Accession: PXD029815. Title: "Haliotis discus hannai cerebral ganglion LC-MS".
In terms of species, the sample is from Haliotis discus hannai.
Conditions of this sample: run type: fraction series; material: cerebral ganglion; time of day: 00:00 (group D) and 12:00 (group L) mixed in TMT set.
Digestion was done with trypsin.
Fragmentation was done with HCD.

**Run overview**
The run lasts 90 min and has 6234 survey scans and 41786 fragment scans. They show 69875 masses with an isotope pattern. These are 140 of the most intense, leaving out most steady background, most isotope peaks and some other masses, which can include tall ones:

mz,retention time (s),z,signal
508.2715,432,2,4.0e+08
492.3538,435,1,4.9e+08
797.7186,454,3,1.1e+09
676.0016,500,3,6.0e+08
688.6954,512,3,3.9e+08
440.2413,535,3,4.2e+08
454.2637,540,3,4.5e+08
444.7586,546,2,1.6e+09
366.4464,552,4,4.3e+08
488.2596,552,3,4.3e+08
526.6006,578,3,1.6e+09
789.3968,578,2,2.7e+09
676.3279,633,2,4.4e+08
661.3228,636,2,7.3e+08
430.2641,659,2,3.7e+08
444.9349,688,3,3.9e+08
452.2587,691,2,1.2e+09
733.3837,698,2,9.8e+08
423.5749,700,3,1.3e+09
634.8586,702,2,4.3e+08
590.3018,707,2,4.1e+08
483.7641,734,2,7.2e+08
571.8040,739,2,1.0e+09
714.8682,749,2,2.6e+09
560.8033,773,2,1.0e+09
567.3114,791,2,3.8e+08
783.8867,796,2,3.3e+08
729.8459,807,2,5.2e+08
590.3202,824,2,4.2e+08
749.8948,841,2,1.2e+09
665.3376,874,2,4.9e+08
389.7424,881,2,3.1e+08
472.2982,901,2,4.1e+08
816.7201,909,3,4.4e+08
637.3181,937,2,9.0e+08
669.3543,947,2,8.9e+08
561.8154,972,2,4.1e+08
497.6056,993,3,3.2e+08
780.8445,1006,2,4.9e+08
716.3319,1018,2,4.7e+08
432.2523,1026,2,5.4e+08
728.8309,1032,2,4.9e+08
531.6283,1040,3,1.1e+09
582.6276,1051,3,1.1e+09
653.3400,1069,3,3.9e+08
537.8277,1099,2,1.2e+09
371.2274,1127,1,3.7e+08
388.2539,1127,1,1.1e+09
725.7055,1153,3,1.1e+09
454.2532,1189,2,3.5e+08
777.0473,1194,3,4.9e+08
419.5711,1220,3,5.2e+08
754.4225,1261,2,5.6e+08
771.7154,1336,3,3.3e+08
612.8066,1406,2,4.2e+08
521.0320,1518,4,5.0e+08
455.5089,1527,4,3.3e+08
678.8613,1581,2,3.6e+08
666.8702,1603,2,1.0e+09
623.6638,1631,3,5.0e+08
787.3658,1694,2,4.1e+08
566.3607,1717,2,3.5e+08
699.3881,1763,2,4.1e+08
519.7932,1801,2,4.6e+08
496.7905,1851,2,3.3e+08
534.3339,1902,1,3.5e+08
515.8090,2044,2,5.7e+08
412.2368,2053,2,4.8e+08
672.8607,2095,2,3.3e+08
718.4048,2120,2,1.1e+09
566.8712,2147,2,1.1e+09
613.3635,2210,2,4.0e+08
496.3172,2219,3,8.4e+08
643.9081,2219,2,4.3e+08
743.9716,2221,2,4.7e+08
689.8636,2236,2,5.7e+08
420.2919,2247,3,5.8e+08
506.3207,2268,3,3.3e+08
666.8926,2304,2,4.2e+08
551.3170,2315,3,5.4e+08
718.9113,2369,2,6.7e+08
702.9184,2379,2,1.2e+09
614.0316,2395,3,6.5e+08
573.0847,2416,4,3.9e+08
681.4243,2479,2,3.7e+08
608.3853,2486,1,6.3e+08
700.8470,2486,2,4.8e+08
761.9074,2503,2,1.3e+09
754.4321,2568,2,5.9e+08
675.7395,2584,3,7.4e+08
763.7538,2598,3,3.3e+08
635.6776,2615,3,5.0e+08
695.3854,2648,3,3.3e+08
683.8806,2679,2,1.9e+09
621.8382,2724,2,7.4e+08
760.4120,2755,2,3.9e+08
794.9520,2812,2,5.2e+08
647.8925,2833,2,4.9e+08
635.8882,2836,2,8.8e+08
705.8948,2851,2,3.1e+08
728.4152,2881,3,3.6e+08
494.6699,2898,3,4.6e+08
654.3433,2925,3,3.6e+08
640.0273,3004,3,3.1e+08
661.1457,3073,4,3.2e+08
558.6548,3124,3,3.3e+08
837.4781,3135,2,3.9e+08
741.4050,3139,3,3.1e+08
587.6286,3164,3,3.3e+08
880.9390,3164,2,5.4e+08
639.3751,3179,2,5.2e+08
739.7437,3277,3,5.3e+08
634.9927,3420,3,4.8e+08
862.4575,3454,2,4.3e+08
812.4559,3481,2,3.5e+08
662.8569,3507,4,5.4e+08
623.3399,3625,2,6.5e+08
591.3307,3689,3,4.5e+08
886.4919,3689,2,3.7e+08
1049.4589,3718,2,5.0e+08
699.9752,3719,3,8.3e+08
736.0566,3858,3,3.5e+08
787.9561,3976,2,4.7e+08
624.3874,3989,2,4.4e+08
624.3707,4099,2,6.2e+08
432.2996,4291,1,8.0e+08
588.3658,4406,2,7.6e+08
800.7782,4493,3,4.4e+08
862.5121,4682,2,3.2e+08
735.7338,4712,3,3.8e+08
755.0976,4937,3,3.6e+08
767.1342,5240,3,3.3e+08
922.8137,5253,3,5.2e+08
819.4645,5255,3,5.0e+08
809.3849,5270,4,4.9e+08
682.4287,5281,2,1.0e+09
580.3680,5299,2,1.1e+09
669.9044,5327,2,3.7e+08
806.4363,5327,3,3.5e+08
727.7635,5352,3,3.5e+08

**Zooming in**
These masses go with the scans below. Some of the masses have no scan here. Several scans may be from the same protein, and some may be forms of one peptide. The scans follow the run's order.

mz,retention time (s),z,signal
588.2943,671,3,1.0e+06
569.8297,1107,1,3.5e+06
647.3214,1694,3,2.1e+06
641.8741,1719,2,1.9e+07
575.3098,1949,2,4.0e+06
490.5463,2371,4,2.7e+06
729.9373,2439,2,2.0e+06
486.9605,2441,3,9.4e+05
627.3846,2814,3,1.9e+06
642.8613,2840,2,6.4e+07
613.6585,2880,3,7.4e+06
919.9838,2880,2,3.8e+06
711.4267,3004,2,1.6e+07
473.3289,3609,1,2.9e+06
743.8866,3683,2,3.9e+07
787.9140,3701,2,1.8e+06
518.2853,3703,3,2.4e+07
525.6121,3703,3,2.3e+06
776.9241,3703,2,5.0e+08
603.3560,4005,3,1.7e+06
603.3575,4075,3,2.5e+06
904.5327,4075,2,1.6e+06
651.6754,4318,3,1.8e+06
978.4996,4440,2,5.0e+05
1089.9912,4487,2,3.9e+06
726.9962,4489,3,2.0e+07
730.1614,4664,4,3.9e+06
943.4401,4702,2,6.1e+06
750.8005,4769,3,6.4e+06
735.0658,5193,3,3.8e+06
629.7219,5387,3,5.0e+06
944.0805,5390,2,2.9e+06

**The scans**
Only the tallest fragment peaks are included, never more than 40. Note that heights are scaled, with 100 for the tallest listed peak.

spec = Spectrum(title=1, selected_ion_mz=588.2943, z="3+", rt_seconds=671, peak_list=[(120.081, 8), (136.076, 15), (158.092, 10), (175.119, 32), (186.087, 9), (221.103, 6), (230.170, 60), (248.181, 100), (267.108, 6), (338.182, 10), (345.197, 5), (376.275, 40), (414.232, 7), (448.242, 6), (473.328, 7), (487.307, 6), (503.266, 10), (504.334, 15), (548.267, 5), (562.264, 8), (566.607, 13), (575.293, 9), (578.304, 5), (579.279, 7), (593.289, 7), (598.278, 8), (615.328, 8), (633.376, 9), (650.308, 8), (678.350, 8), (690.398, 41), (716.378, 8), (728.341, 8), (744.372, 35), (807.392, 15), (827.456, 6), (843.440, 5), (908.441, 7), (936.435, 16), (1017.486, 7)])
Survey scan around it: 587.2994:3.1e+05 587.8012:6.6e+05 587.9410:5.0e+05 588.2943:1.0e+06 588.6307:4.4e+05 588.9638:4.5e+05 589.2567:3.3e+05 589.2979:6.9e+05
What each peak is: [(376.275, "y1"), (504.334, "y2"), (633.376, "y3"), (690.398, "y4"), (827.456, "y5"), (414.232, "y5++"), (448.242, "b2"), (579.279, "b3"), (678.350, "b4"), (807.392, "b5"), (936.435, "b6"), (487.307, "y2-NH3"), (908.441, "a6"), (230.170, "intact tag")]
Candidate: (tmt)-MSMVEEHGEQK(tmt), 90%
Source protein: Alpha-1,4 glucan phosphorylase (Pyg, A0A4P2VS78, Haliotis discus)

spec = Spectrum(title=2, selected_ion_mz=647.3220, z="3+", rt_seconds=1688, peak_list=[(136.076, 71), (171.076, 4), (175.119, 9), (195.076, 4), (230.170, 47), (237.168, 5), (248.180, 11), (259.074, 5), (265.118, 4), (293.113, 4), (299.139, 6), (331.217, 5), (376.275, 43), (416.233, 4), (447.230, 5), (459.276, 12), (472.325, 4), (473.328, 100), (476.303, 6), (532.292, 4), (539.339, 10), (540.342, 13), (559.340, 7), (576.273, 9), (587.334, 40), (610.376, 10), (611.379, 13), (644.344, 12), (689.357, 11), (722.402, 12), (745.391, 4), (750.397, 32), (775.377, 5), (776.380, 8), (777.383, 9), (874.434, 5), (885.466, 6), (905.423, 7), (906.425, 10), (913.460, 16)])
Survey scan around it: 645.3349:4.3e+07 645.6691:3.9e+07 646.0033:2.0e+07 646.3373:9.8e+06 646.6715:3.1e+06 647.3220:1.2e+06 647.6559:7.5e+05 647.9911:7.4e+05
What each peak is: [(376.275, "y1"), (473.328, "y2"), (237.168, "y2++"), (331.217, "b1"), (459.276, "b2"), (587.334, "b3"), (750.397, "b4"), (913.460, "b5"), (559.340, "a3"), (722.402, "a4"), (885.466, "a5"), (265.118, "YE-CO internal"), (293.113, "YE internal"), (136.076, "imm(Y)"), (230.170, "intact tag")]
Candidate: (tmt)-TQQYYYEM(ox)DPK(tmt), 99%
Source protein: Alpha-1,4 glucan phosphorylase (Pyg, A0A4P2VS78, Haliotis discus)

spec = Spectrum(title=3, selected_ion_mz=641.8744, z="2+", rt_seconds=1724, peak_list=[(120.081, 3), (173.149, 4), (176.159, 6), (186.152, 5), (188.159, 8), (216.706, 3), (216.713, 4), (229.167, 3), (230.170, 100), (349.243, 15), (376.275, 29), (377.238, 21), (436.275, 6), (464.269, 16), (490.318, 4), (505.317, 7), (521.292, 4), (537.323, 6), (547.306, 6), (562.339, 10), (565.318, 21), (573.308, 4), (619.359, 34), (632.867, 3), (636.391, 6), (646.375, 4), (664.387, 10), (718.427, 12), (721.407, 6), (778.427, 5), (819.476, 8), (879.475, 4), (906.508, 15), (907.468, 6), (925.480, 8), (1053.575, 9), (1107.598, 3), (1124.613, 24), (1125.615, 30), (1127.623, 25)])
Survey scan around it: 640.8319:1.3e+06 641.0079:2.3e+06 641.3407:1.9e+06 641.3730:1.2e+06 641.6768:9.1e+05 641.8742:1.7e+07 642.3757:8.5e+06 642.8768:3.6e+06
What each peak is: [(376.275, "y1"), (505.317, "y2"), (562.339, "y3"), (619.359, "y4"), (718.427, "y5"), (819.476, "y6"), (906.508, "y7"), (377.238, "b1"), (464.269, "b2"), (565.318, "b3"), (664.387, "b4"), (721.407, "b5"), (778.427, "b6"), (907.468, "b7"), (547.306, "b3-H2O"), (646.375, "b4-H2O"), (349.243, "a1"), (436.275, "a2"), (537.323, "a3"), (636.391, "a4"), (879.475, "a7"), (632.867, "precursor-H2O++"), (120.081, "imm(F)"), (230.170, "intact tag")]
Candidate: (tmt)-FSTVGGEK(tmt), 99%
Source protein: Catalase (cat, A0A8K1T1K0, Haliotis discus)

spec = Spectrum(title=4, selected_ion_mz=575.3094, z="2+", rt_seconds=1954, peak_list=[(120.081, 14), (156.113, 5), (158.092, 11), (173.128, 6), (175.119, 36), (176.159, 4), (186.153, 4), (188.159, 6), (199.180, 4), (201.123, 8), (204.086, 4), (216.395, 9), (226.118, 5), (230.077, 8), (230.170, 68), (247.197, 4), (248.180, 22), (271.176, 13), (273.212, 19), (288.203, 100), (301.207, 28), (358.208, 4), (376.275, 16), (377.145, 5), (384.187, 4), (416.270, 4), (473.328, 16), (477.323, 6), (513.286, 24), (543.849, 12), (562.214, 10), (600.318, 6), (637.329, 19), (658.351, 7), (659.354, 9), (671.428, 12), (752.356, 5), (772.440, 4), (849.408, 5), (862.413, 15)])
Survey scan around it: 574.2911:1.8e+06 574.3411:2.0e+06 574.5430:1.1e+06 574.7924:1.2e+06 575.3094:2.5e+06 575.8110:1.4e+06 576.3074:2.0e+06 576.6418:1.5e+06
What each peak is: [(175.119, "y1"), (288.203, "y2"), (637.329, "y5"), (752.356, "y6"), (849.408, "y7"), (301.207, "b1"), (513.286, "b3"), (600.318, "b4"), (862.413, "b6"), (158.092, "y1-NH3"), (271.176, "y2-NH3"), (273.212, "a1"), (562.214, "PN(deam)SFD internal"), (120.081, "imm(F)"), (230.170, "intact tag")]
Candidate: (tmt)-APN(deam)SFDLR, 99%
Source protein: Alpha-1,4 glucan phosphorylase (Pyg, A0A4P2VS78, Haliotis discus)

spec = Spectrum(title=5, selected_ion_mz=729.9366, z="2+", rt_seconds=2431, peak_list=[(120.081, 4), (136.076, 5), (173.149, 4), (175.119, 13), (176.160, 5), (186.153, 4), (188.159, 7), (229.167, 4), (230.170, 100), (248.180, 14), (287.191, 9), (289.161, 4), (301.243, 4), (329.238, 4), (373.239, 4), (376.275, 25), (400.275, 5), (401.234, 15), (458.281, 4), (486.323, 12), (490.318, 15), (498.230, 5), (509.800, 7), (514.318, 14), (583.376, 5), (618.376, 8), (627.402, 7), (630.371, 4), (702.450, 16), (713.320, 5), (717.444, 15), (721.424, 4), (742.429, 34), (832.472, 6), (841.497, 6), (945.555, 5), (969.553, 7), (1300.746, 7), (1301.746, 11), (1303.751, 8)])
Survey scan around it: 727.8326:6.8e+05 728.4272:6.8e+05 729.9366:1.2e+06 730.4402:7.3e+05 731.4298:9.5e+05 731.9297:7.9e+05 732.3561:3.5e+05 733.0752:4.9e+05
What each peak is: [(376.275, "y1"), (490.318, "y2"), (618.376, "y3"), (717.444, "y4"), (832.472, "y5"), (945.555, "y6"), (287.191, "b1"), (401.234, "b2"), (514.318, "b3"), (627.402, "b4"), (742.429, "b5"), (841.497, "b6"), (969.553, "b7"), (373.239, "a2"), (486.323, "a3"), (721.424, "precursor-NH3++"), (230.170, "intact tag")]
Candidate: (tmt)-GNILDVQNK(tmt), 99%
Source protein: Acetylcholine binding protein 2 (B3SNJ8, Haliotis discus)

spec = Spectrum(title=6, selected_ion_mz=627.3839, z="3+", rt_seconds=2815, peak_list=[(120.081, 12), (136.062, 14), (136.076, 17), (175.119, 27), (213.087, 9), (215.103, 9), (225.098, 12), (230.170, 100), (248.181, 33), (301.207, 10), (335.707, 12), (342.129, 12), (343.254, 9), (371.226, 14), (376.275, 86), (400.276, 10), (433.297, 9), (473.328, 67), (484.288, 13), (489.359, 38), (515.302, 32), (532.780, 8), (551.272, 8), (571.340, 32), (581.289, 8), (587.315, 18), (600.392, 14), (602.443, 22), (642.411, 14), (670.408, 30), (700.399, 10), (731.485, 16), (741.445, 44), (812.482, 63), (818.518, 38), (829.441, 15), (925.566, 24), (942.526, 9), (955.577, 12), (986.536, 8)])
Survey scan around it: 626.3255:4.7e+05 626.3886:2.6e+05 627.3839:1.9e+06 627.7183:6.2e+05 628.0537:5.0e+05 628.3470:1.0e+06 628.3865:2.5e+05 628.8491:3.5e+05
What each peak is: [(376.275, "y1"), (489.359, "y2"), (602.443, "y3"), (731.485, "y4"), (818.518, "y5"), (955.577, "y6"), (301.207, "b1"), (400.276, "b2"), (571.340, "b4"), (670.408, "b5"), (741.445, "b6"), (812.482, "b7"), (925.566, "b8"), (642.411, "a5"), (225.098, "HS internal"), (230.170, "intact tag")]
Candidate: (tmt)-AVNGVAAIHSEIIK(tmt), 99%
Source protein: Alpha-1,4 glucan phosphorylase (Pyg, A0A4P2VS78, Haliotis discus)

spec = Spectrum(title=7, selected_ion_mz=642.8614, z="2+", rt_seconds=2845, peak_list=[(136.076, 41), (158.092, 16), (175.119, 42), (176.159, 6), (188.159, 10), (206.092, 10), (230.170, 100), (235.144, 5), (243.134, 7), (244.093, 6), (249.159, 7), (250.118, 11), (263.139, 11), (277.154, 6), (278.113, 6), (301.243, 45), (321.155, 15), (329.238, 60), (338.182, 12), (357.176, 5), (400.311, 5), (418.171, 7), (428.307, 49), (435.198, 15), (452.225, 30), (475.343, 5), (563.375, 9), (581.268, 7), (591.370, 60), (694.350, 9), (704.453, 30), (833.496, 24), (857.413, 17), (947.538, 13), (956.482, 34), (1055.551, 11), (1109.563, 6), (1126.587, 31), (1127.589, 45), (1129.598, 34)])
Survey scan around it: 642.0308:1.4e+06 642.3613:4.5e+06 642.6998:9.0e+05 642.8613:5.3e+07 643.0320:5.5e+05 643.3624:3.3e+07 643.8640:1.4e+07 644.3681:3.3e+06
What each peak is: [(175.119, "y1"), (338.182, "y2"), (452.225, "y3"), (581.268, "y4"), (694.350, "y5"), (857.413, "y6"), (956.482, "y7"), (329.238, "b1"), (428.307, "b2"), (591.370, "b3"), (704.453, "b4"), (833.496, "b5"), (947.538, "b6"), (158.092, "y1-NH3"), (321.155, "y2-NH3"), (435.198, "y3-NH3"), (301.243, "a1"), (400.311, "a2"), (563.375, "a3"), (235.144, "VY-CO internal"), (243.134, "LE internal"), (244.093, "EN internal"), (249.159, "YL-CO internal"), (250.118, "NY-CO internal"), (263.139, "VY internal"), (277.154, "YL internal"), (278.113, "NY internal"), (357.176, "LEN internal"), (136.076, "imm(Y)"), (230.170, "intact tag")]
Candidate: (tmt)-VVYLENYR, 99%
Source protein: Alpha-1,4 glucan phosphorylase (Pyg, A0A4P2VS78, Haliotis discus)

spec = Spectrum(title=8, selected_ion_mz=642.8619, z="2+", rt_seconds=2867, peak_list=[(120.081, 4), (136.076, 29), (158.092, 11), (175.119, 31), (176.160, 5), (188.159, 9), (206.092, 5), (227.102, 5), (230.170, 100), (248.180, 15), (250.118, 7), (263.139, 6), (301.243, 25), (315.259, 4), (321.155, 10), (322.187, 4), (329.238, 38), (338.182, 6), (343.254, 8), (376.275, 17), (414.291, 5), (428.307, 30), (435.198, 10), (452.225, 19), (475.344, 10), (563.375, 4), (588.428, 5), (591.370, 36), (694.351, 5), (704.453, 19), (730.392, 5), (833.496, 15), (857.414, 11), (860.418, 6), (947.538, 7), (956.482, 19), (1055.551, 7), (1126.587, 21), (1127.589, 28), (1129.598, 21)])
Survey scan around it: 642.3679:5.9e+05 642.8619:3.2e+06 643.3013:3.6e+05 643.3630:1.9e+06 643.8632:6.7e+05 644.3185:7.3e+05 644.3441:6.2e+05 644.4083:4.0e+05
Same precursor as scan 7 and at about the same time. Recurring here: scan 7's b5, b6, y1, y2, y3, y5, y6 and y7.
What each peak is: [(175.119, "y1"), (338.182, "y2"), (452.225, "y3"), (694.351, "y5"), (857.414, "y6"), (956.482, "y7"), (329.238, "b1"), (428.307, "b2"), (591.370, "b3"), (704.453, "b4"), (833.496, "b5"), (947.538, "b6"), (158.092, "y1-NH3"), (321.155, "y2-NH3"), (435.198, "y3-NH3"), (301.243, "a1"), (563.375, "a3"), (263.139, "VY internal"), (136.076, "imm(Y)"), (230.170, "intact tag")]
Candidate: (tmt)-VVYLENYR, 99%
Source protein: Alpha-1,4 glucan phosphorylase (Pyg, A0A4P2VS78, Haliotis discus)

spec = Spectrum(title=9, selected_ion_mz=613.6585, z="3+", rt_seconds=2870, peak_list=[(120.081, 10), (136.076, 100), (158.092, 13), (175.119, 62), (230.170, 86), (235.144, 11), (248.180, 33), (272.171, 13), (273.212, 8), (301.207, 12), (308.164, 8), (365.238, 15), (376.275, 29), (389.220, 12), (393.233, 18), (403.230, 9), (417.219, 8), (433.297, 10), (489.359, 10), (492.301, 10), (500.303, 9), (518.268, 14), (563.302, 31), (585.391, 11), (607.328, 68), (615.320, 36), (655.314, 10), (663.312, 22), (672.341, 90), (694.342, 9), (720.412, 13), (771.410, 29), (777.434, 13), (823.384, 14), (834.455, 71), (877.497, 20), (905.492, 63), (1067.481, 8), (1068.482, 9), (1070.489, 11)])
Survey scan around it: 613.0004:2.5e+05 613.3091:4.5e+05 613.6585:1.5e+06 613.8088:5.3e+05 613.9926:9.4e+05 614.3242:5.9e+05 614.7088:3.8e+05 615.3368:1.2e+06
What each peak is: [(175.119, "y1"), (417.219, "y3"), (518.268, "y4"), (615.320, "y5"), (308.164, "y5++"), (672.341, "y6"), (771.410, "y7"), (393.233, "b1"), (492.301, "b2"), (607.328, "b3"), (720.412, "b4"), (777.434, "b5"), (834.455, "b6"), (905.492, "b7"), (158.092, "y1-NH3"), (655.314, "y6-NH3"), (365.238, "a1"), (877.497, "a7"), (136.076, "imm(Y)"), (230.170, "intact tag")]
Candidate: (tmt)-YVDLGGAYVGPTQNR, 99%
Source protein: Amine oxidase (A0A977R1B8, Haliotis discus)

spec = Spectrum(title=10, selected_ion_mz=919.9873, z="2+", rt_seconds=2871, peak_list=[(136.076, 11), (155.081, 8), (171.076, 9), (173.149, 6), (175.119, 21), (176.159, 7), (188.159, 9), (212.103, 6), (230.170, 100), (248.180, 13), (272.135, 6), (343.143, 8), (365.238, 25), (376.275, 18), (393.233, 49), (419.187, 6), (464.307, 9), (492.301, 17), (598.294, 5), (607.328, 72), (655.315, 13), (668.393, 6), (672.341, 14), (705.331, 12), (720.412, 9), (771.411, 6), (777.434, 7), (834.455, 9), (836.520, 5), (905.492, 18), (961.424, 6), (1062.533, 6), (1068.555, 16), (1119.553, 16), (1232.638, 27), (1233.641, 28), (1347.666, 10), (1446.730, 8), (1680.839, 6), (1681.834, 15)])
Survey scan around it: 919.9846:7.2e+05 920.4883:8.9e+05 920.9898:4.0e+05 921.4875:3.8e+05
Same neutral mass as scan 9, at another charge and at about the same time. The peaks in common include scan 9's b3, b4, b5, b6, b7, y1, y6 and y7.
What each peak is: [(175.119, "y1"), (672.341, "y6"), (771.411, "y7"), (1062.533, "y10"), (1119.553, "y11"), (1232.638, "y12"), (1347.666, "y13"), (1446.730, "y14"), (393.233, "b1"), (492.301, "b2"), (607.328, "b3"), (720.412, "b4"), (777.434, "b5"), (834.455, "b6"), (905.492, "b7"), (1068.555, "b8"), (272.135, "y2-NH3"), (598.294, "y5-NH3"), (655.315, "y6-NH3"), (365.238, "a1"), (464.307, "a2"), (155.081, "GP internal"), (136.076, "imm(Y)"), (230.170, "intact tag"), (1233.641, "y12 13C")]
Candidate: (tmt)-YVDLGGAYVGPTQNR, 99%
Source protein: Amine oxidase (A0A977R1B8, Haliotis discus)

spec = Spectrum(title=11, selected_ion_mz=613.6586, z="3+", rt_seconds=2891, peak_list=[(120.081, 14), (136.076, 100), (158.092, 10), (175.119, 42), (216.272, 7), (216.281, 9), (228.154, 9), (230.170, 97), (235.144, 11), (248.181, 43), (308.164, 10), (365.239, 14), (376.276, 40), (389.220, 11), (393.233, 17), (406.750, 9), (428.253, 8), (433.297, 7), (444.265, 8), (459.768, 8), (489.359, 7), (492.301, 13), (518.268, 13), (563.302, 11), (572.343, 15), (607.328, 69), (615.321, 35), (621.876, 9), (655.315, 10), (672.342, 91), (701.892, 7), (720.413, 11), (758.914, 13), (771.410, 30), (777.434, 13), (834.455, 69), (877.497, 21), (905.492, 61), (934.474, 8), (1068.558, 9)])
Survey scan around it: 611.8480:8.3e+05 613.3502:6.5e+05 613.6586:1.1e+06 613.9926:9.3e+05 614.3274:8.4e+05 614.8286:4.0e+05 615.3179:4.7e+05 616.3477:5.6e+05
Same precursor as scan 9 and at about the same time. Recurring here: that scan's b6, b7, y1, y4, y5, y5++, y6 and y7.
What each peak is: [(175.119, "y1"), (518.268, "y4"), (615.321, "y5"), (308.164, "y5++"), (672.342, "y6"), (771.410, "y7"), (934.474, "y8"), (393.233, "b1"), (492.301, "b2"), (607.328, "b3"), (720.413, "b4"), (777.434, "b5"), (834.455, "b6"), (905.492, "b7"), (1068.558, "b8"), (158.092, "y1-NH3"), (655.315, "y6-NH3"), (365.239, "a1"), (877.497, "a7"), (136.076, "imm(Y)"), (230.170, "intact tag")]
Candidate: (tmt)-YVDLGGAYVGPTQNR, 99%
Source protein: Amine oxidase (A0A977R1B8, Haliotis discus)

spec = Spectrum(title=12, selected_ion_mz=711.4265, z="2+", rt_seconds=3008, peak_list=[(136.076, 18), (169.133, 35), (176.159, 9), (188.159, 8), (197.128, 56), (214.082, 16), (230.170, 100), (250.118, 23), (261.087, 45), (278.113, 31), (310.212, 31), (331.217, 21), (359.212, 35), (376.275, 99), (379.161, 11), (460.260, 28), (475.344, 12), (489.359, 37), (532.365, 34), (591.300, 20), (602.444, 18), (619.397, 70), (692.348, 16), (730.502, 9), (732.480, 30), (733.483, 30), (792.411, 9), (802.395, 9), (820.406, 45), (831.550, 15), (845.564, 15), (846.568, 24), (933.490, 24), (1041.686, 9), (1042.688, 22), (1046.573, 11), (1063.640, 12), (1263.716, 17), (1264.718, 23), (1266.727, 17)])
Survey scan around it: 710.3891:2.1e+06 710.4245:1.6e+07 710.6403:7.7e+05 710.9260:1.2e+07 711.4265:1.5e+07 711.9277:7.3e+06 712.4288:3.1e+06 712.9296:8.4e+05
What each peak is: [(376.275, "y1"), (489.359, "y2"), (602.444, "y3"), (730.502, "y4"), (831.550, "y5"), (1063.640, "y7"), (359.212, "b1"), (460.260, "b2"), (591.300, "b3"), (692.348, "b4"), (820.406, "b5"), (933.490, "b6"), (1046.573, "b7"), (802.395, "b5-H2O"), (331.217, "a1"), (792.411, "a5"), (230.170, "intact tag")]
Candidate: (tmt)-ETMTQILK(tmt), 99%
Source protein: non-specific serine/threonine protein kinase (S6K, A0A8F5XZH4, Haliotis discus)

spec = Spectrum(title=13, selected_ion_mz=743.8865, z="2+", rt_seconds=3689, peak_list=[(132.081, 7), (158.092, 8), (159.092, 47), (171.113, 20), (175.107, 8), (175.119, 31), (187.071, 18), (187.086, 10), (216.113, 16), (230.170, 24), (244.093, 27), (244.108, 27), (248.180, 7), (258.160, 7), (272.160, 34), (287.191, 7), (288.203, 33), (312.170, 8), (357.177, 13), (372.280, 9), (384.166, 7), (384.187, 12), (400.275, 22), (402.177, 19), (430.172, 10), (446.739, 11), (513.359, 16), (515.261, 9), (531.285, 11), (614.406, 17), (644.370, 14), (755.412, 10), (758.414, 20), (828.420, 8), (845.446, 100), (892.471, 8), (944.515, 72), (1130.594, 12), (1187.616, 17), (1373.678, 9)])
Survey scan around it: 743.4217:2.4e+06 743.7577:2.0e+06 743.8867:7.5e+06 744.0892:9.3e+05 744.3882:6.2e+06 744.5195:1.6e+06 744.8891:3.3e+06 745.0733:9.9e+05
What each peak is: [(175.119, "y1"), (288.203, "y2"), (531.285, "y4"), (644.370, "y5"), (758.414, "y6"), (845.446, "y7"), (944.515, "y8"), (1130.594, "y9"), (1187.616, "y10"), (1373.678, "y12"), (171.113, "b2"), (357.177, "b4"), (158.092, "y1-NH3"), (828.420, "y7-NH3"), (272.160, "a3"), (187.071, "GE internal"), (216.113, "GW-CO internal"), (244.093, "NE internal"), (244.108, "GW internal"), (430.172, "GEGW internal"), (159.092, "imm(W)")]
Candidate: IGEGWVSNLNELR, 99%
Source protein: Alpha-1,4 glucan phosphorylase (Pyg, A0A4P2VS78, Haliotis discus)

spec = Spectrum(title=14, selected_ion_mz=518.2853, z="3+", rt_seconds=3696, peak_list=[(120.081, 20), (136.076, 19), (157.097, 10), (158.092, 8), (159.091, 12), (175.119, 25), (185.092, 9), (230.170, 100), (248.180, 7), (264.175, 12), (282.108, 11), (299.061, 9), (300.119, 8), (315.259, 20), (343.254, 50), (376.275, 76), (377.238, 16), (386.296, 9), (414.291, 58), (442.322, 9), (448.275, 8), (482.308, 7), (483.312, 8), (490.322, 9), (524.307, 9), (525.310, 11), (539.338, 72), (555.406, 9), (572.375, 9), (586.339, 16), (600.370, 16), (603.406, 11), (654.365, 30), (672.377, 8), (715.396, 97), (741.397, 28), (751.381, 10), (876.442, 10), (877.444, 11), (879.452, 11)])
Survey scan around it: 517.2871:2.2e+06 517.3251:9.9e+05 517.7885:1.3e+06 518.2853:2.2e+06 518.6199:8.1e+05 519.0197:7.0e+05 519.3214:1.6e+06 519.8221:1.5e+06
What each peak is: [(376.275, "y1"), (539.338, "y2"), (654.365, "y3"), (741.397, "y4"), (343.254, "b1"), (414.291, "b2"), (600.370, "b3"), (715.396, "b4"), (315.259, "a1"), (386.296, "a2"), (572.375, "a3"), (157.097, "PS-CO internal"), (185.092, "PS internal"), (282.108, "DPS-H2O internal"), (300.119, "DPS internal"), (136.076, "imm(Y)"), (159.091, "imm(W)"), (230.170, "intact tag")]
Candidate: (tmt)-LAWDPSDYK(tmt), 99%
Source protein: Acetylcholine binding protein 2 (B3SNJ8, Haliotis discus)

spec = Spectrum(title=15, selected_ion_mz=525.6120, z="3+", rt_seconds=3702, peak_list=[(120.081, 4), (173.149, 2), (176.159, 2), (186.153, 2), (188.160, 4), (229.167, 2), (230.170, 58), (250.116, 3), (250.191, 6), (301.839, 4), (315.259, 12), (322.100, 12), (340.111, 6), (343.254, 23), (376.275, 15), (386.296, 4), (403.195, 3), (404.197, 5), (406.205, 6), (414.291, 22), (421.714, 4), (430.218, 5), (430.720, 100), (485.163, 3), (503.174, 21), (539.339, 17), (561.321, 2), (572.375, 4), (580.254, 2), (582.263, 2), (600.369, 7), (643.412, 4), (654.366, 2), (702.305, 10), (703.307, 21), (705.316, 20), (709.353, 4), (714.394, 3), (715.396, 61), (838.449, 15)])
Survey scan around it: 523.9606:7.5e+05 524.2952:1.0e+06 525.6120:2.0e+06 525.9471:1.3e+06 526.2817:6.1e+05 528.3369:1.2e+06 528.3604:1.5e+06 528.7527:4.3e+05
Compared with scan 14, the neutral mass is about 21.98 Da heavier. The peaks in common include scan 14's b1, b2, b3, b4, y1 and y2.
What each peak is: [(376.275, "y1"), (539.339, "y2"), (430.720, "y5++"), (343.254, "b1"), (414.291, "b2"), (600.369, "b3"), (715.396, "b4"), (421.714, "y5-H2O++"), (315.259, "a1"), (386.296, "a2"), (572.375, "a3"), (322.100, "PSD(na) internal"), (485.163, "PSD(na)Y internal"), (230.170, "intact tag")]
Candidate: (tmt)-LAWDPSDYK(tmt) and a sodium ion in place of a proton (+21.982 Da), position not fixed by the fragments, 90%
Source protein: Acetylcholine binding protein 2 (B3SNJ8, Haliotis discus)

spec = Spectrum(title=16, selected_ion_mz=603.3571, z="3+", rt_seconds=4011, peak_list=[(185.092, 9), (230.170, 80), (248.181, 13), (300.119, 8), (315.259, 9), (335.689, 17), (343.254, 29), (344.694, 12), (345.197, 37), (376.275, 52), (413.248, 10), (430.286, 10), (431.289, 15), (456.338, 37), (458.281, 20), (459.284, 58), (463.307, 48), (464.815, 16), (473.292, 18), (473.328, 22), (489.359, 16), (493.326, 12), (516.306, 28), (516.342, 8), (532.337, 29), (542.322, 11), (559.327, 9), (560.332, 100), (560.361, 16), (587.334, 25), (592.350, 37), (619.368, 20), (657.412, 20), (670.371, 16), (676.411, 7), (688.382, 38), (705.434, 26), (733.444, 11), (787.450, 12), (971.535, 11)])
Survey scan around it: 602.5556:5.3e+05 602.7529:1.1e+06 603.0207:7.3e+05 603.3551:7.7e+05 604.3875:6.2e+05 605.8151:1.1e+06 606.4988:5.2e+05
What each peak is: [(376.275, "y1"), (463.307, "y2"), (592.350, "y3"), (705.434, "y4"), (473.292, "b3"), (587.334, "b4"), (688.382, "b5"), (787.450, "b6"), (670.371, "b5-H2O"), (971.535, "b8-H2O"), (230.170, "intact tag")]
Candidate: (tmt)-SGVNTVTTLIESK(tmt) isolated at M+1, 99%
Source protein: 60S ribosomal protein L7a (RPL7A, A0A0H4PIL4, Haliotis discus)

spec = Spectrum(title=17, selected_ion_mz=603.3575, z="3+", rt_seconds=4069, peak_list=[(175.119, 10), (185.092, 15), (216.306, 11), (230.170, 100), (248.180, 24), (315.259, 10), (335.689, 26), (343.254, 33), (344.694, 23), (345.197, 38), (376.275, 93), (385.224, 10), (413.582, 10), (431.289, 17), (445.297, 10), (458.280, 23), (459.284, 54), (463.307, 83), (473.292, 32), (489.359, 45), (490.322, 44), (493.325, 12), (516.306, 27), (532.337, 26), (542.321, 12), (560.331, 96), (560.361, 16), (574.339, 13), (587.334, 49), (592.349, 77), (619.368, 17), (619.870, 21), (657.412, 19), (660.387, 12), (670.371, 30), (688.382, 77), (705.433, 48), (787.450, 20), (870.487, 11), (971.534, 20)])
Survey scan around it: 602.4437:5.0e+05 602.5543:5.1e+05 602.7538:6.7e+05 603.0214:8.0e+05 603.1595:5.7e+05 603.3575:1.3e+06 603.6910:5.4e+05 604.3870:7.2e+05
What each peak is: [(376.275, "y1"), (463.307, "y2"), (592.349, "y3"), (705.433, "y4"), (473.292, "b3"), (587.334, "b4"), (688.382, "b5"), (787.450, "b6"), (574.339, "y3-H2O"), (670.371, "b5-H2O"), (870.487, "b7-H2O"), (971.534, "b8-H2O"), (445.297, "a3"), (660.387, "a5"), (230.170, "intact tag")]
Candidate: (tmt)-SGVNTVTTLIESK(tmt) isolated at M+1, 99%
Source protein: 60S ribosomal protein L7a (RPL7A, A0A0H4PIL4, Haliotis discus)

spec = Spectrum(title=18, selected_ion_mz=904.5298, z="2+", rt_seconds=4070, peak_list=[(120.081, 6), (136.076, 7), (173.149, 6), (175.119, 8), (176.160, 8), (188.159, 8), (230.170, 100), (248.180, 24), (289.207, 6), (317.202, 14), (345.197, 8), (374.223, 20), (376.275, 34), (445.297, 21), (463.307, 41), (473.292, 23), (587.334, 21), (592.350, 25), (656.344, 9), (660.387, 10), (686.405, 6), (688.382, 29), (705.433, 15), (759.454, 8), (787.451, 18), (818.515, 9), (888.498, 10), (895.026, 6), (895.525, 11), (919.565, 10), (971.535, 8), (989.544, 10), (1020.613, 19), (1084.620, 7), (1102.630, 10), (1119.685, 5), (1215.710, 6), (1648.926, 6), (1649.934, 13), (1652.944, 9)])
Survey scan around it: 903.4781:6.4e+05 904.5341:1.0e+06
What each peak is: [(376.275, "y1"), (463.307, "y2"), (592.350, "y3"), (705.433, "y4"), (818.515, "y5"), (919.565, "y6"), (1020.613, "y7"), (1119.685, "y8"), (317.202, "b1"), (374.223, "b2"), (473.292, "b3"), (587.334, "b4"), (688.382, "b5"), (787.451, "b6"), (888.498, "b7"), (989.544, "b8"), (1102.630, "b9"), (1215.710, "b10"), (971.535, "b8-H2O"), (1084.620, "b9-H2O"), (289.207, "a1"), (445.297, "a3"), (660.387, "a5"), (759.454, "a6"), (895.026, "precursor-H2O++"), (895.525, "precursor-NH3++"), (230.170, "intact tag")]
Candidate: (tmt)-SGVNTVTTLIESK(tmt) isolated at M+1, 99%
Source protein: 60S ribosomal protein L7a (RPL7A, A0A0H4PIL4, Haliotis discus)

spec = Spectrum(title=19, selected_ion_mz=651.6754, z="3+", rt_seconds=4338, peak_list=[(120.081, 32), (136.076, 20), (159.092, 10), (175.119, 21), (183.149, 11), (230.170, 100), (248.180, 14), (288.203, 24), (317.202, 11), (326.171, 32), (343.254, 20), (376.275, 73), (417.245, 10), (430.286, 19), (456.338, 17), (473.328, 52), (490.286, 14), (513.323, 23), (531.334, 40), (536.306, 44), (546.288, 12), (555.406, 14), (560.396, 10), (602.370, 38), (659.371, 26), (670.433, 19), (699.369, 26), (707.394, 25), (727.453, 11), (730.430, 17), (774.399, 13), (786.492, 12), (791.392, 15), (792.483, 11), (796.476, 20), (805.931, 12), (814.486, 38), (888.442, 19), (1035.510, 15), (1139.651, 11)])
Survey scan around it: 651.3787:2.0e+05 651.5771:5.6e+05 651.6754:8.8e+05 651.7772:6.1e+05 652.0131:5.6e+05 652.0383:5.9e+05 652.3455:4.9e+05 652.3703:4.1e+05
What each peak is: [(175.119, "y1"), (288.203, "y2"), (417.245, "y3"), (546.288, "y4"), (659.371, "y5"), (774.399, "y6"), (888.442, "y7"), (1035.510, "y8"), (317.202, "b1"), (430.286, "b2"), (531.334, "b3"), (602.370, "b4"), (730.430, "b5"), (513.323, "b3-H2O"), (120.081, "imm(F)"), (230.170, "intact tag")]
Candidate: (tmt)-SITAQSTFNDLEELR, 99%
Source protein: small monomeric GTPase (RAP1, A0AA49KFH7, Haliotis discus)

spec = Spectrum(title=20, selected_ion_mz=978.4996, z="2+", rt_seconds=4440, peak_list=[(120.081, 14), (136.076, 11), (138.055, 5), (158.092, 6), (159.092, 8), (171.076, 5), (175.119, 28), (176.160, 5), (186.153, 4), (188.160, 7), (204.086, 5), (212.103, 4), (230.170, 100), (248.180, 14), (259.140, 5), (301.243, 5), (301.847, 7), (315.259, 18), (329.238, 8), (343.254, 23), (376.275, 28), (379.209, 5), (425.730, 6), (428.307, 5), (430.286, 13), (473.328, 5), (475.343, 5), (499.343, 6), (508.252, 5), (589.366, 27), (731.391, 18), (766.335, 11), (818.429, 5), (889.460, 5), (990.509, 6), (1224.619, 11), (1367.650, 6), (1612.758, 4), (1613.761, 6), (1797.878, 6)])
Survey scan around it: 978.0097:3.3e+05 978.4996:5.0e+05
What each peak is: [(175.119, "y1"), (589.366, "y5"), (343.254, "b1"), (430.286, "b2"), (731.391, "b4"), (818.429, "b5"), (889.460, "b6"), (990.509, "b7"), (158.092, "y1-NH3"), (259.140, "y2-NH3"), (315.259, "a1"), (120.081, "imm(F)"), (159.092, "imm(W)"), (230.170, "intact tag")]
Candidate: (tmt)-LSWDSATFN(deam)DVTITR, 60%; alternatively (tmt)-LSWDSATFNDVTITR isolated at M+1, 35%
Source protein: Acetylcholine binding protein 1 (B5KGU8, Haliotis discus)

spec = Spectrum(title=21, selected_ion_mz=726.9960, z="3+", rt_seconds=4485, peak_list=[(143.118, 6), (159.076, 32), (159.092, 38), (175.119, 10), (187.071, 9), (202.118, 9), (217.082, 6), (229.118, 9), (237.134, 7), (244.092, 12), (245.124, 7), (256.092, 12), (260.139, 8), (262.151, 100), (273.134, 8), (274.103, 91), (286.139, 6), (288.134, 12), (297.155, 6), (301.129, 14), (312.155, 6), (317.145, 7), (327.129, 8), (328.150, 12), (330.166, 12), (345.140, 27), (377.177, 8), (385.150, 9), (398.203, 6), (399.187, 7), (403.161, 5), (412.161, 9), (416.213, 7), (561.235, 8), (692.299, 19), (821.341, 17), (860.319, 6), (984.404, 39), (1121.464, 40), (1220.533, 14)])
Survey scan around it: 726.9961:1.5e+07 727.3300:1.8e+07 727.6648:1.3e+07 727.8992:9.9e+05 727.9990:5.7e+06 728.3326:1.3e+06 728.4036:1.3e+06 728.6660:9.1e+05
What each peak is: [(175.119, "y1"), (262.151, "y2"), (377.177, "y3"), (692.299, "y5"), (821.341, "y6"), (984.404, "y7"), (1121.464, "y8"), (561.235, "y8++"), (1220.533, "y9"), (159.076, "b2"), (274.103, "b3"), (345.140, "b4"), (245.124, "y2-NH3"), (256.092, "b3-H2O"), (327.129, "b4-H2O"), (317.145, "a4"), (187.071, "DA internal"), (217.082, "DT internal"), (229.118, "LD internal"), (237.134, "VH internal"), (244.092, "GDA internal"), (260.139, "TW-CO internal"), (273.134, "HY-CO internal"), (286.139, "DAV internal"), (288.134, "TW internal"), (301.129, "HY internal"), (312.155, "LDT-H2O internal"), (330.166, "LDT internal"), (385.150, "DTW-H2O internal"), (403.161, "DTW internal"), (159.092, "imm(W)")]
Candidate: TGDAVLDTWVHYEWEDSR, 99%
Source protein: Acetylcholine binding protein 2 (B3SNJ8, Haliotis discus)

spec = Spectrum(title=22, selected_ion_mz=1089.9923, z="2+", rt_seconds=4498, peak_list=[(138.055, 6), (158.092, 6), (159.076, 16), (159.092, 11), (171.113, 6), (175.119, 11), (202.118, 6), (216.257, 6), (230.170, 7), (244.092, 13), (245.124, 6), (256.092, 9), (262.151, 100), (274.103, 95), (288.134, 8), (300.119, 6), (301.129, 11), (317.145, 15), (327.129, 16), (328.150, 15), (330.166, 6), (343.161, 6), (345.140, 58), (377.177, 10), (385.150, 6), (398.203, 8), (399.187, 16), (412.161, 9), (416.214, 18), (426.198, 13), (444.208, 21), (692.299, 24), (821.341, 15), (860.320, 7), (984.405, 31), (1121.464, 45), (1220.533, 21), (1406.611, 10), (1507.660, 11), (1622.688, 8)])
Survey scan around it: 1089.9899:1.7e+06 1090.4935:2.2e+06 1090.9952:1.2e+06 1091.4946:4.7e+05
The same neutral mass as scan 21, in a different charge state and at about the same time. Recurring here: that scan's y1, y2, y3, y5, y6, y7, y8 and y9.
What each peak is: [(175.119, "y1"), (262.151, "y2"), (377.177, "y3"), (692.299, "y5"), (821.341, "y6"), (984.405, "y7"), (1121.464, "y8"), (1220.533, "y9"), (1406.611, "y10"), (1507.660, "y11"), (1622.688, "y12"), (159.076, "b2"), (274.103, "b3"), (345.140, "b4"), (444.208, "b5"), (158.092, "y1-NH3"), (245.124, "y2-NH3"), (256.092, "b3-H2O"), (327.129, "b4-H2O"), (426.198, "b5-H2O"), (317.145, "a4"), (416.214, "a5"), (171.113, "AV internal"), (244.092, "GDA internal"), (288.134, "TW internal"), (301.129, "HY internal"), (330.166, "LDT internal"), (343.161, "GDAV internal"), (159.092, "imm(W)")]
Candidate: TGDAVLDTWVHYEWEDSR, 99%
Source protein: Acetylcholine binding protein 2 (B3SNJ8, Haliotis discus)

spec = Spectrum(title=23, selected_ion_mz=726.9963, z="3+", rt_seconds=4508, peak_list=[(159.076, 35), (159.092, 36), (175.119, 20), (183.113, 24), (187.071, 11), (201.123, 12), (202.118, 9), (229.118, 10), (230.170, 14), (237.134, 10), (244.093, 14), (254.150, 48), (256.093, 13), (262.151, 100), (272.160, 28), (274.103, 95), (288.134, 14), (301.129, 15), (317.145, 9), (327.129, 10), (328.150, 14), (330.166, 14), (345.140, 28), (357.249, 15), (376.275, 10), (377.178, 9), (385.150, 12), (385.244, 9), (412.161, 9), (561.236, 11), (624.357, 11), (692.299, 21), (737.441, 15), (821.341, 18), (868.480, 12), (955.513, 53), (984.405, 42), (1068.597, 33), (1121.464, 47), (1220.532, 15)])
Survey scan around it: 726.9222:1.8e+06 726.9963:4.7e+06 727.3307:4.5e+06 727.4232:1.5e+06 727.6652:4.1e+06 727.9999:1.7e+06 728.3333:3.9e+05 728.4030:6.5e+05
Same precursor as scan 21 and at about the same time. Shared peaks include scan 21's y2, y3, y5, y6, y7, y8, y8++ and y9.
What each peak is: [(175.119, "y1"), (262.151, "y2"), (377.178, "y3"), (692.299, "y5"), (821.341, "y6"), (984.405, "y7"), (1121.464, "y8"), (561.236, "y8++"), (1220.532, "y9"), (159.076, "b2"), (274.103, "b3"), (345.140, "b4"), (256.093, "b3-H2O"), (327.129, "b4-H2O"), (317.145, "a4"), (187.071, "DA internal"), (201.123, "LD-CO internal"), (229.118, "LD internal"), (237.134, "VH internal"), (244.093, "GDA internal"), (288.134, "TW internal"), (301.129, "HY internal"), (330.166, "LDT internal"), (159.092, "imm(W)")]
Candidate: TGDAVLDTWVHYEWEDSR, 99%
Source protein: Acetylcholine binding protein 2 (B3SNJ8, Haliotis discus)

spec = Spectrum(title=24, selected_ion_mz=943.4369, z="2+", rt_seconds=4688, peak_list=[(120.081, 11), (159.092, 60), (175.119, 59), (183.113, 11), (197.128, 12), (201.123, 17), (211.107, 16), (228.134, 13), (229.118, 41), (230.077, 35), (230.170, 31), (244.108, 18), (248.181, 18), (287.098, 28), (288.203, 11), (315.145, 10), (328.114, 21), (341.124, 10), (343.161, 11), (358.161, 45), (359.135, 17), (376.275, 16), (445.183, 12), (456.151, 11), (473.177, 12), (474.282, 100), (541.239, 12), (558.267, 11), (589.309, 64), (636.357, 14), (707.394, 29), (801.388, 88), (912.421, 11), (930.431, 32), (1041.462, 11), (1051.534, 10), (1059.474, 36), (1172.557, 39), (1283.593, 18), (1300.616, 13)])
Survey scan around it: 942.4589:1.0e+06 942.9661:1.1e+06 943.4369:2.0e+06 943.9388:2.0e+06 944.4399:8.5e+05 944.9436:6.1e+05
What each peak is: [(175.119, "y1"), (288.203, "y2"), (474.282, "y3"), (589.309, "y4"), (801.388, "y6"), (930.431, "y7"), (1059.474, "y8"), (1172.557, "y9"), (1300.616, "y10"), (228.134, "b2"), (343.161, "b3"), (912.421, "y7-H2O"), (1041.462, "y8-H2O"), (1283.593, "y10-NH3"), (211.107, "b2-NH3"), (230.077, "ND internal"), (244.108, "GW internal"), (287.098, "NDG internal"), (315.145, "WQ internal"), (328.114, "PDD internal"), (359.135, "DGW internal"), (473.177, "NDGW internal"), (159.092, "imm(W)")]
Candidate: INDGWQLEEPDDWLR, 99%
Source protein: Alpha-1,4 glucan phosphorylase (Pyg, A0A4P2VS78, Haliotis discus)

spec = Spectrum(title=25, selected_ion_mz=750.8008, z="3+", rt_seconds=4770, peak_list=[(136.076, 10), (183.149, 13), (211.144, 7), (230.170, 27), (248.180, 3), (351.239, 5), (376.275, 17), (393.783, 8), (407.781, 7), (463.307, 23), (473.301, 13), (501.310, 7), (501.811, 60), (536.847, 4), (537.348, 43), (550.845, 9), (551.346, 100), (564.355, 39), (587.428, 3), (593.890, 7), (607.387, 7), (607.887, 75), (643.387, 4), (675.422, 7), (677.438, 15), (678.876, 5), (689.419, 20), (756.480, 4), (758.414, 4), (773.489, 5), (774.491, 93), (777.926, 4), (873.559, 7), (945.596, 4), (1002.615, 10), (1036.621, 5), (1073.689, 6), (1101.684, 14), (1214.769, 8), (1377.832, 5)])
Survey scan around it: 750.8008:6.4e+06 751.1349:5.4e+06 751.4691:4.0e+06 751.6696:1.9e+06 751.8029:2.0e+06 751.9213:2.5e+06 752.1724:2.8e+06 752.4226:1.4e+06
What each peak is: no ion series assigned
Candidate: no confident match

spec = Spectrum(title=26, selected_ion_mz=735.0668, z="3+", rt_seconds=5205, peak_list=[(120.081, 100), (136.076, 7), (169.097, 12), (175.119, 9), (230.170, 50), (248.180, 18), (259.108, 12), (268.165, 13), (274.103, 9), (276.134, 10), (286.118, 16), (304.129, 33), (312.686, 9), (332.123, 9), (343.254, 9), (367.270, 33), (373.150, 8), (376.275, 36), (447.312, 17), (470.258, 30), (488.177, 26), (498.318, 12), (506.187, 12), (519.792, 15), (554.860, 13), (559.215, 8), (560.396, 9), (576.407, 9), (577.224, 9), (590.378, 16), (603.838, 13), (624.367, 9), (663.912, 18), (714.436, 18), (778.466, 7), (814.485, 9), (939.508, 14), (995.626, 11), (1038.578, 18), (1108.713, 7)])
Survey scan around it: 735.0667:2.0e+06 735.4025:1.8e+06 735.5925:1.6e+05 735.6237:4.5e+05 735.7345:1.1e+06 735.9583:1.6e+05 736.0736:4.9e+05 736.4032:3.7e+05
What each peak is: [(624.367, "b4"), (312.686, "b4++"), (939.508, "b7"), (470.258, "b7++"), (1038.578, "b8"), (519.792, "b8++"), (603.838, "b10++"), (268.165, "VPA internal"), (120.081, "imm(F)"), (136.076, "imm(Y)"), (230.170, "intact tag")]
Candidate: (tmt)-GHTVVTDVPAVVFNSGLVY, 40%
Source protein: Acetylcholine binding protein 2 (B3SNJ8, Haliotis discus), if the peptide is right

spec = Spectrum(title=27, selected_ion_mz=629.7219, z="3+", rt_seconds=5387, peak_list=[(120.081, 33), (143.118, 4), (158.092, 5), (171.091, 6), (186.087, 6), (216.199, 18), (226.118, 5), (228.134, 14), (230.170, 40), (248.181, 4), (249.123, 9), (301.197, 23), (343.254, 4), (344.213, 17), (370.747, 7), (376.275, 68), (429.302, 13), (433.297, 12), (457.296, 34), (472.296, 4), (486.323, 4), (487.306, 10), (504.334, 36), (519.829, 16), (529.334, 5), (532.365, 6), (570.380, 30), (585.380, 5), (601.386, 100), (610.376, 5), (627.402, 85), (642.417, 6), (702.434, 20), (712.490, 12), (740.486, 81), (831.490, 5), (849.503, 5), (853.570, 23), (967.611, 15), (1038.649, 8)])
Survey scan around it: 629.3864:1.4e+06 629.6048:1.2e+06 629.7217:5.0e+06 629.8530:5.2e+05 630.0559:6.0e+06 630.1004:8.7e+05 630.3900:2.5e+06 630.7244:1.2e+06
What each peak is: [(376.275, "y1"), (504.334, "y2"), (601.386, "y3"), (301.197, "y3++"), (702.434, "y4"), (849.503, "y5"), (344.213, "b1"), (457.296, "b2"), (570.380, "b3"), (627.402, "b4"), (740.486, "b5"), (853.570, "b6"), (967.611, "b7"), (1038.649, "b8"), (486.323, "y2-H2O"), (487.306, "y2-NH3"), (831.490, "y5-H2O"), (610.376, "b4-NH3"), (429.302, "a2"), (712.490, "a5"), (158.092, "NA-CO internal"), (186.087, "NA internal"), (226.118, "PQ internal"), (228.134, "LN internal"), (249.123, "FT internal"), (120.081, "imm(F)"), (230.170, "intact tag")]
Candidate: (tmt)-NIIGLLNAFTPQK(tmt), 99%
Source protein: Stress-activated protein kinase JNK (A0A7T1X4L1, Haliotis discus)

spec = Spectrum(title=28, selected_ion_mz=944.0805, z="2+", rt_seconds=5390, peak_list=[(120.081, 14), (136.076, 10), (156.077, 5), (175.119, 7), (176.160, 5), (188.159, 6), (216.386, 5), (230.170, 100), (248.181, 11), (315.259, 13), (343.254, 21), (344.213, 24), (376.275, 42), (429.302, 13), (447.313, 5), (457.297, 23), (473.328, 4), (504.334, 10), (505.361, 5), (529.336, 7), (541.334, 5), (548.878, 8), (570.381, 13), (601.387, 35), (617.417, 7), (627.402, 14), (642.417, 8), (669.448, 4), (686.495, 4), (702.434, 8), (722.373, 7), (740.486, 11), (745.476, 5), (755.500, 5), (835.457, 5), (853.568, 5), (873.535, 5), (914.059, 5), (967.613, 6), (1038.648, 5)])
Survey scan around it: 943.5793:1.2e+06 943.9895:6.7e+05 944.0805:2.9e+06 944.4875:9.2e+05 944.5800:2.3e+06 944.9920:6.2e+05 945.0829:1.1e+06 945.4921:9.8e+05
The same neutral mass as scan 27, at another charge and at about the same time. Recurring here: that scan's b5, b6, b7, b8, y1, y2, y3 and y4.
What each peak is: [(376.275, "y1"), (504.334, "y2"), (601.387, "y3"), (702.434, "y4"), (344.213, "b1"), (457.297, "b2"), (570.381, "b3"), (627.402, "b4"), (740.486, "b5"), (853.568, "b6"), (967.613, "b7"), (1038.648, "b8"), (429.302, "a2"), (120.081, "imm(F)"), (230.170, "intact tag")]
Candidate: (tmt)-NIIGLLNAFTPQK(tmt), 99%
Source protein: Stress-activated protein kinase JNK (A0A7T1X4L1, Haliotis discus)

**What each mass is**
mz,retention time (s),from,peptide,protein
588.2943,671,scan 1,(tmt)-MSMVEEHGEQK(tmt),Pyg
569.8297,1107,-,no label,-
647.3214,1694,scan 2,(tmt)-TQQYYYEM(ox)DPK(tmt),Pyg
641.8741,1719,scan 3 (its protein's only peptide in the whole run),(tmt)-FSTVGGEK(tmt),cat (rests on one peptide)
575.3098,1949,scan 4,(tmt)-APN(deam)SFDLR,Pyg
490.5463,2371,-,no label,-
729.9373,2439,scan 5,(tmt)-GNILDVQNK(tmt),Acetylcholine binding protein 2 (B3SNJ8)
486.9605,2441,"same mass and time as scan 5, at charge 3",(tmt)-GNILDVQNK(tmt),Acetylcholine binding protein 2 (B3SNJ8)
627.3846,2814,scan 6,(tmt)-AVNGVAAIHSEIIK(tmt),Pyg
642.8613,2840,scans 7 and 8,(tmt)-VVYLENYR,Pyg
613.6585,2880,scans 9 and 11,(tmt)-YVDLGGAYVGPTQNR,Amine oxidase (A0A977R1B8)
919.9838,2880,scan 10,(tmt)-YVDLGGAYVGPTQNR,Amine oxidase (A0A977R1B8)
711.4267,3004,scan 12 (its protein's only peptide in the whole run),(tmt)-ETMTQILK(tmt),S6K (rests on one peptide)
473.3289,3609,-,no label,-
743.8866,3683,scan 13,IGEGWVSNLNELR,Pyg
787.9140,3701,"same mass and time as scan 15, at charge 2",(tmt)-LAWDPSDYK(tmt) + a sodium ion in place of a proton (+21.982 Da) (site open),Acetylcholine binding protein 2 (B3SNJ8)
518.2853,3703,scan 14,(tmt)-LAWDPSDYK(tmt),Acetylcholine binding protein 2 (B3SNJ8)
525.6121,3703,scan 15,"(tmt)-LAWDPSDYK(tmt) and a sodium ion in place of a proton (+21.982 Da), position not fixed by the fragments",Acetylcholine binding protein 2 (B3SNJ8)
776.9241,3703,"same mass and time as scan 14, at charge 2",(tmt)-LAWDPSDYK(tmt),Acetylcholine binding protein 2 (B3SNJ8)
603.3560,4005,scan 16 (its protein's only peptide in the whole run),(tmt)-SGVNTVTTLIESK(tmt) isolated at M+1,RPL7A (rests on one peptide)
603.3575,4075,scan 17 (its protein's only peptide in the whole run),(tmt)-SGVNTVTTLIESK(tmt) isolated at M+1,RPL7A (rests on one peptide)
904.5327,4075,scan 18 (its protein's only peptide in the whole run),(tmt)-SGVNTVTTLIESK(tmt) isolated at M+1,RPL7A (rests on one peptide)
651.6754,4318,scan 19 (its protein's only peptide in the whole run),(tmt)-SITAQSTFNDLEELR,RAP1 (rests on one peptide)
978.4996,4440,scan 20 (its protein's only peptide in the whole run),(tmt)-LSWDSATFN(deam)DVTITR (uncertain),Acetylcholine binding protein 1 (B5KGU8) (rests on one peptide)
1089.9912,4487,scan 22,TGDAVLDTWVHYEWEDSR,Acetylcholine binding protein 2 (B3SNJ8)
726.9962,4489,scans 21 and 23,TGDAVLDTWVHYEWEDSR,Acetylcholine binding protein 2 (B3SNJ8)
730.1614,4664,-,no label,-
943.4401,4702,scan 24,INDGWQLEEPDDWLR,Pyg
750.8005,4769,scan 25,no label,-
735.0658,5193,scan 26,(tmt)-GHTVVTDVPAVVFNSGLVY (only a guess),"Acetylcholine binding protein 2 (B3SNJ8), if the peptide is right"
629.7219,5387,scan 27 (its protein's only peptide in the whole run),(tmt)-NIIGLLNAFTPQK(tmt),Stress-activated protein kinase JNK (A0A7T1X4L1) (rests on one peptide)
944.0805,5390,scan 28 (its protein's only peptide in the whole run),(tmt)-NIIGLLNAFTPQK(tmt),Stress-activated protein kinase JNK (A0A7T1X4L1) (rests on one peptide)

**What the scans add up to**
- Scans 1, 2, 4, 6, 7, 8, 13 and 24: 7 peptides of Alpha-1,4 glucan phosphorylase (Pyg, A0A4P2VS78, Haliotis discus). These scans cover residues 72-82, 172-186, 250-257, 430-440, 453-466, 509-521 and 644-651 of its 853 residues.
- Scans 5, 14, 15, 21, 22 and 23: 3 peptides of Acetylcholine binding protein 2 (B3SNJ8, Haliotis discus). These scans cover residues 72-98 and 173-181 of its 240 residues. Scan 26 may belong here too.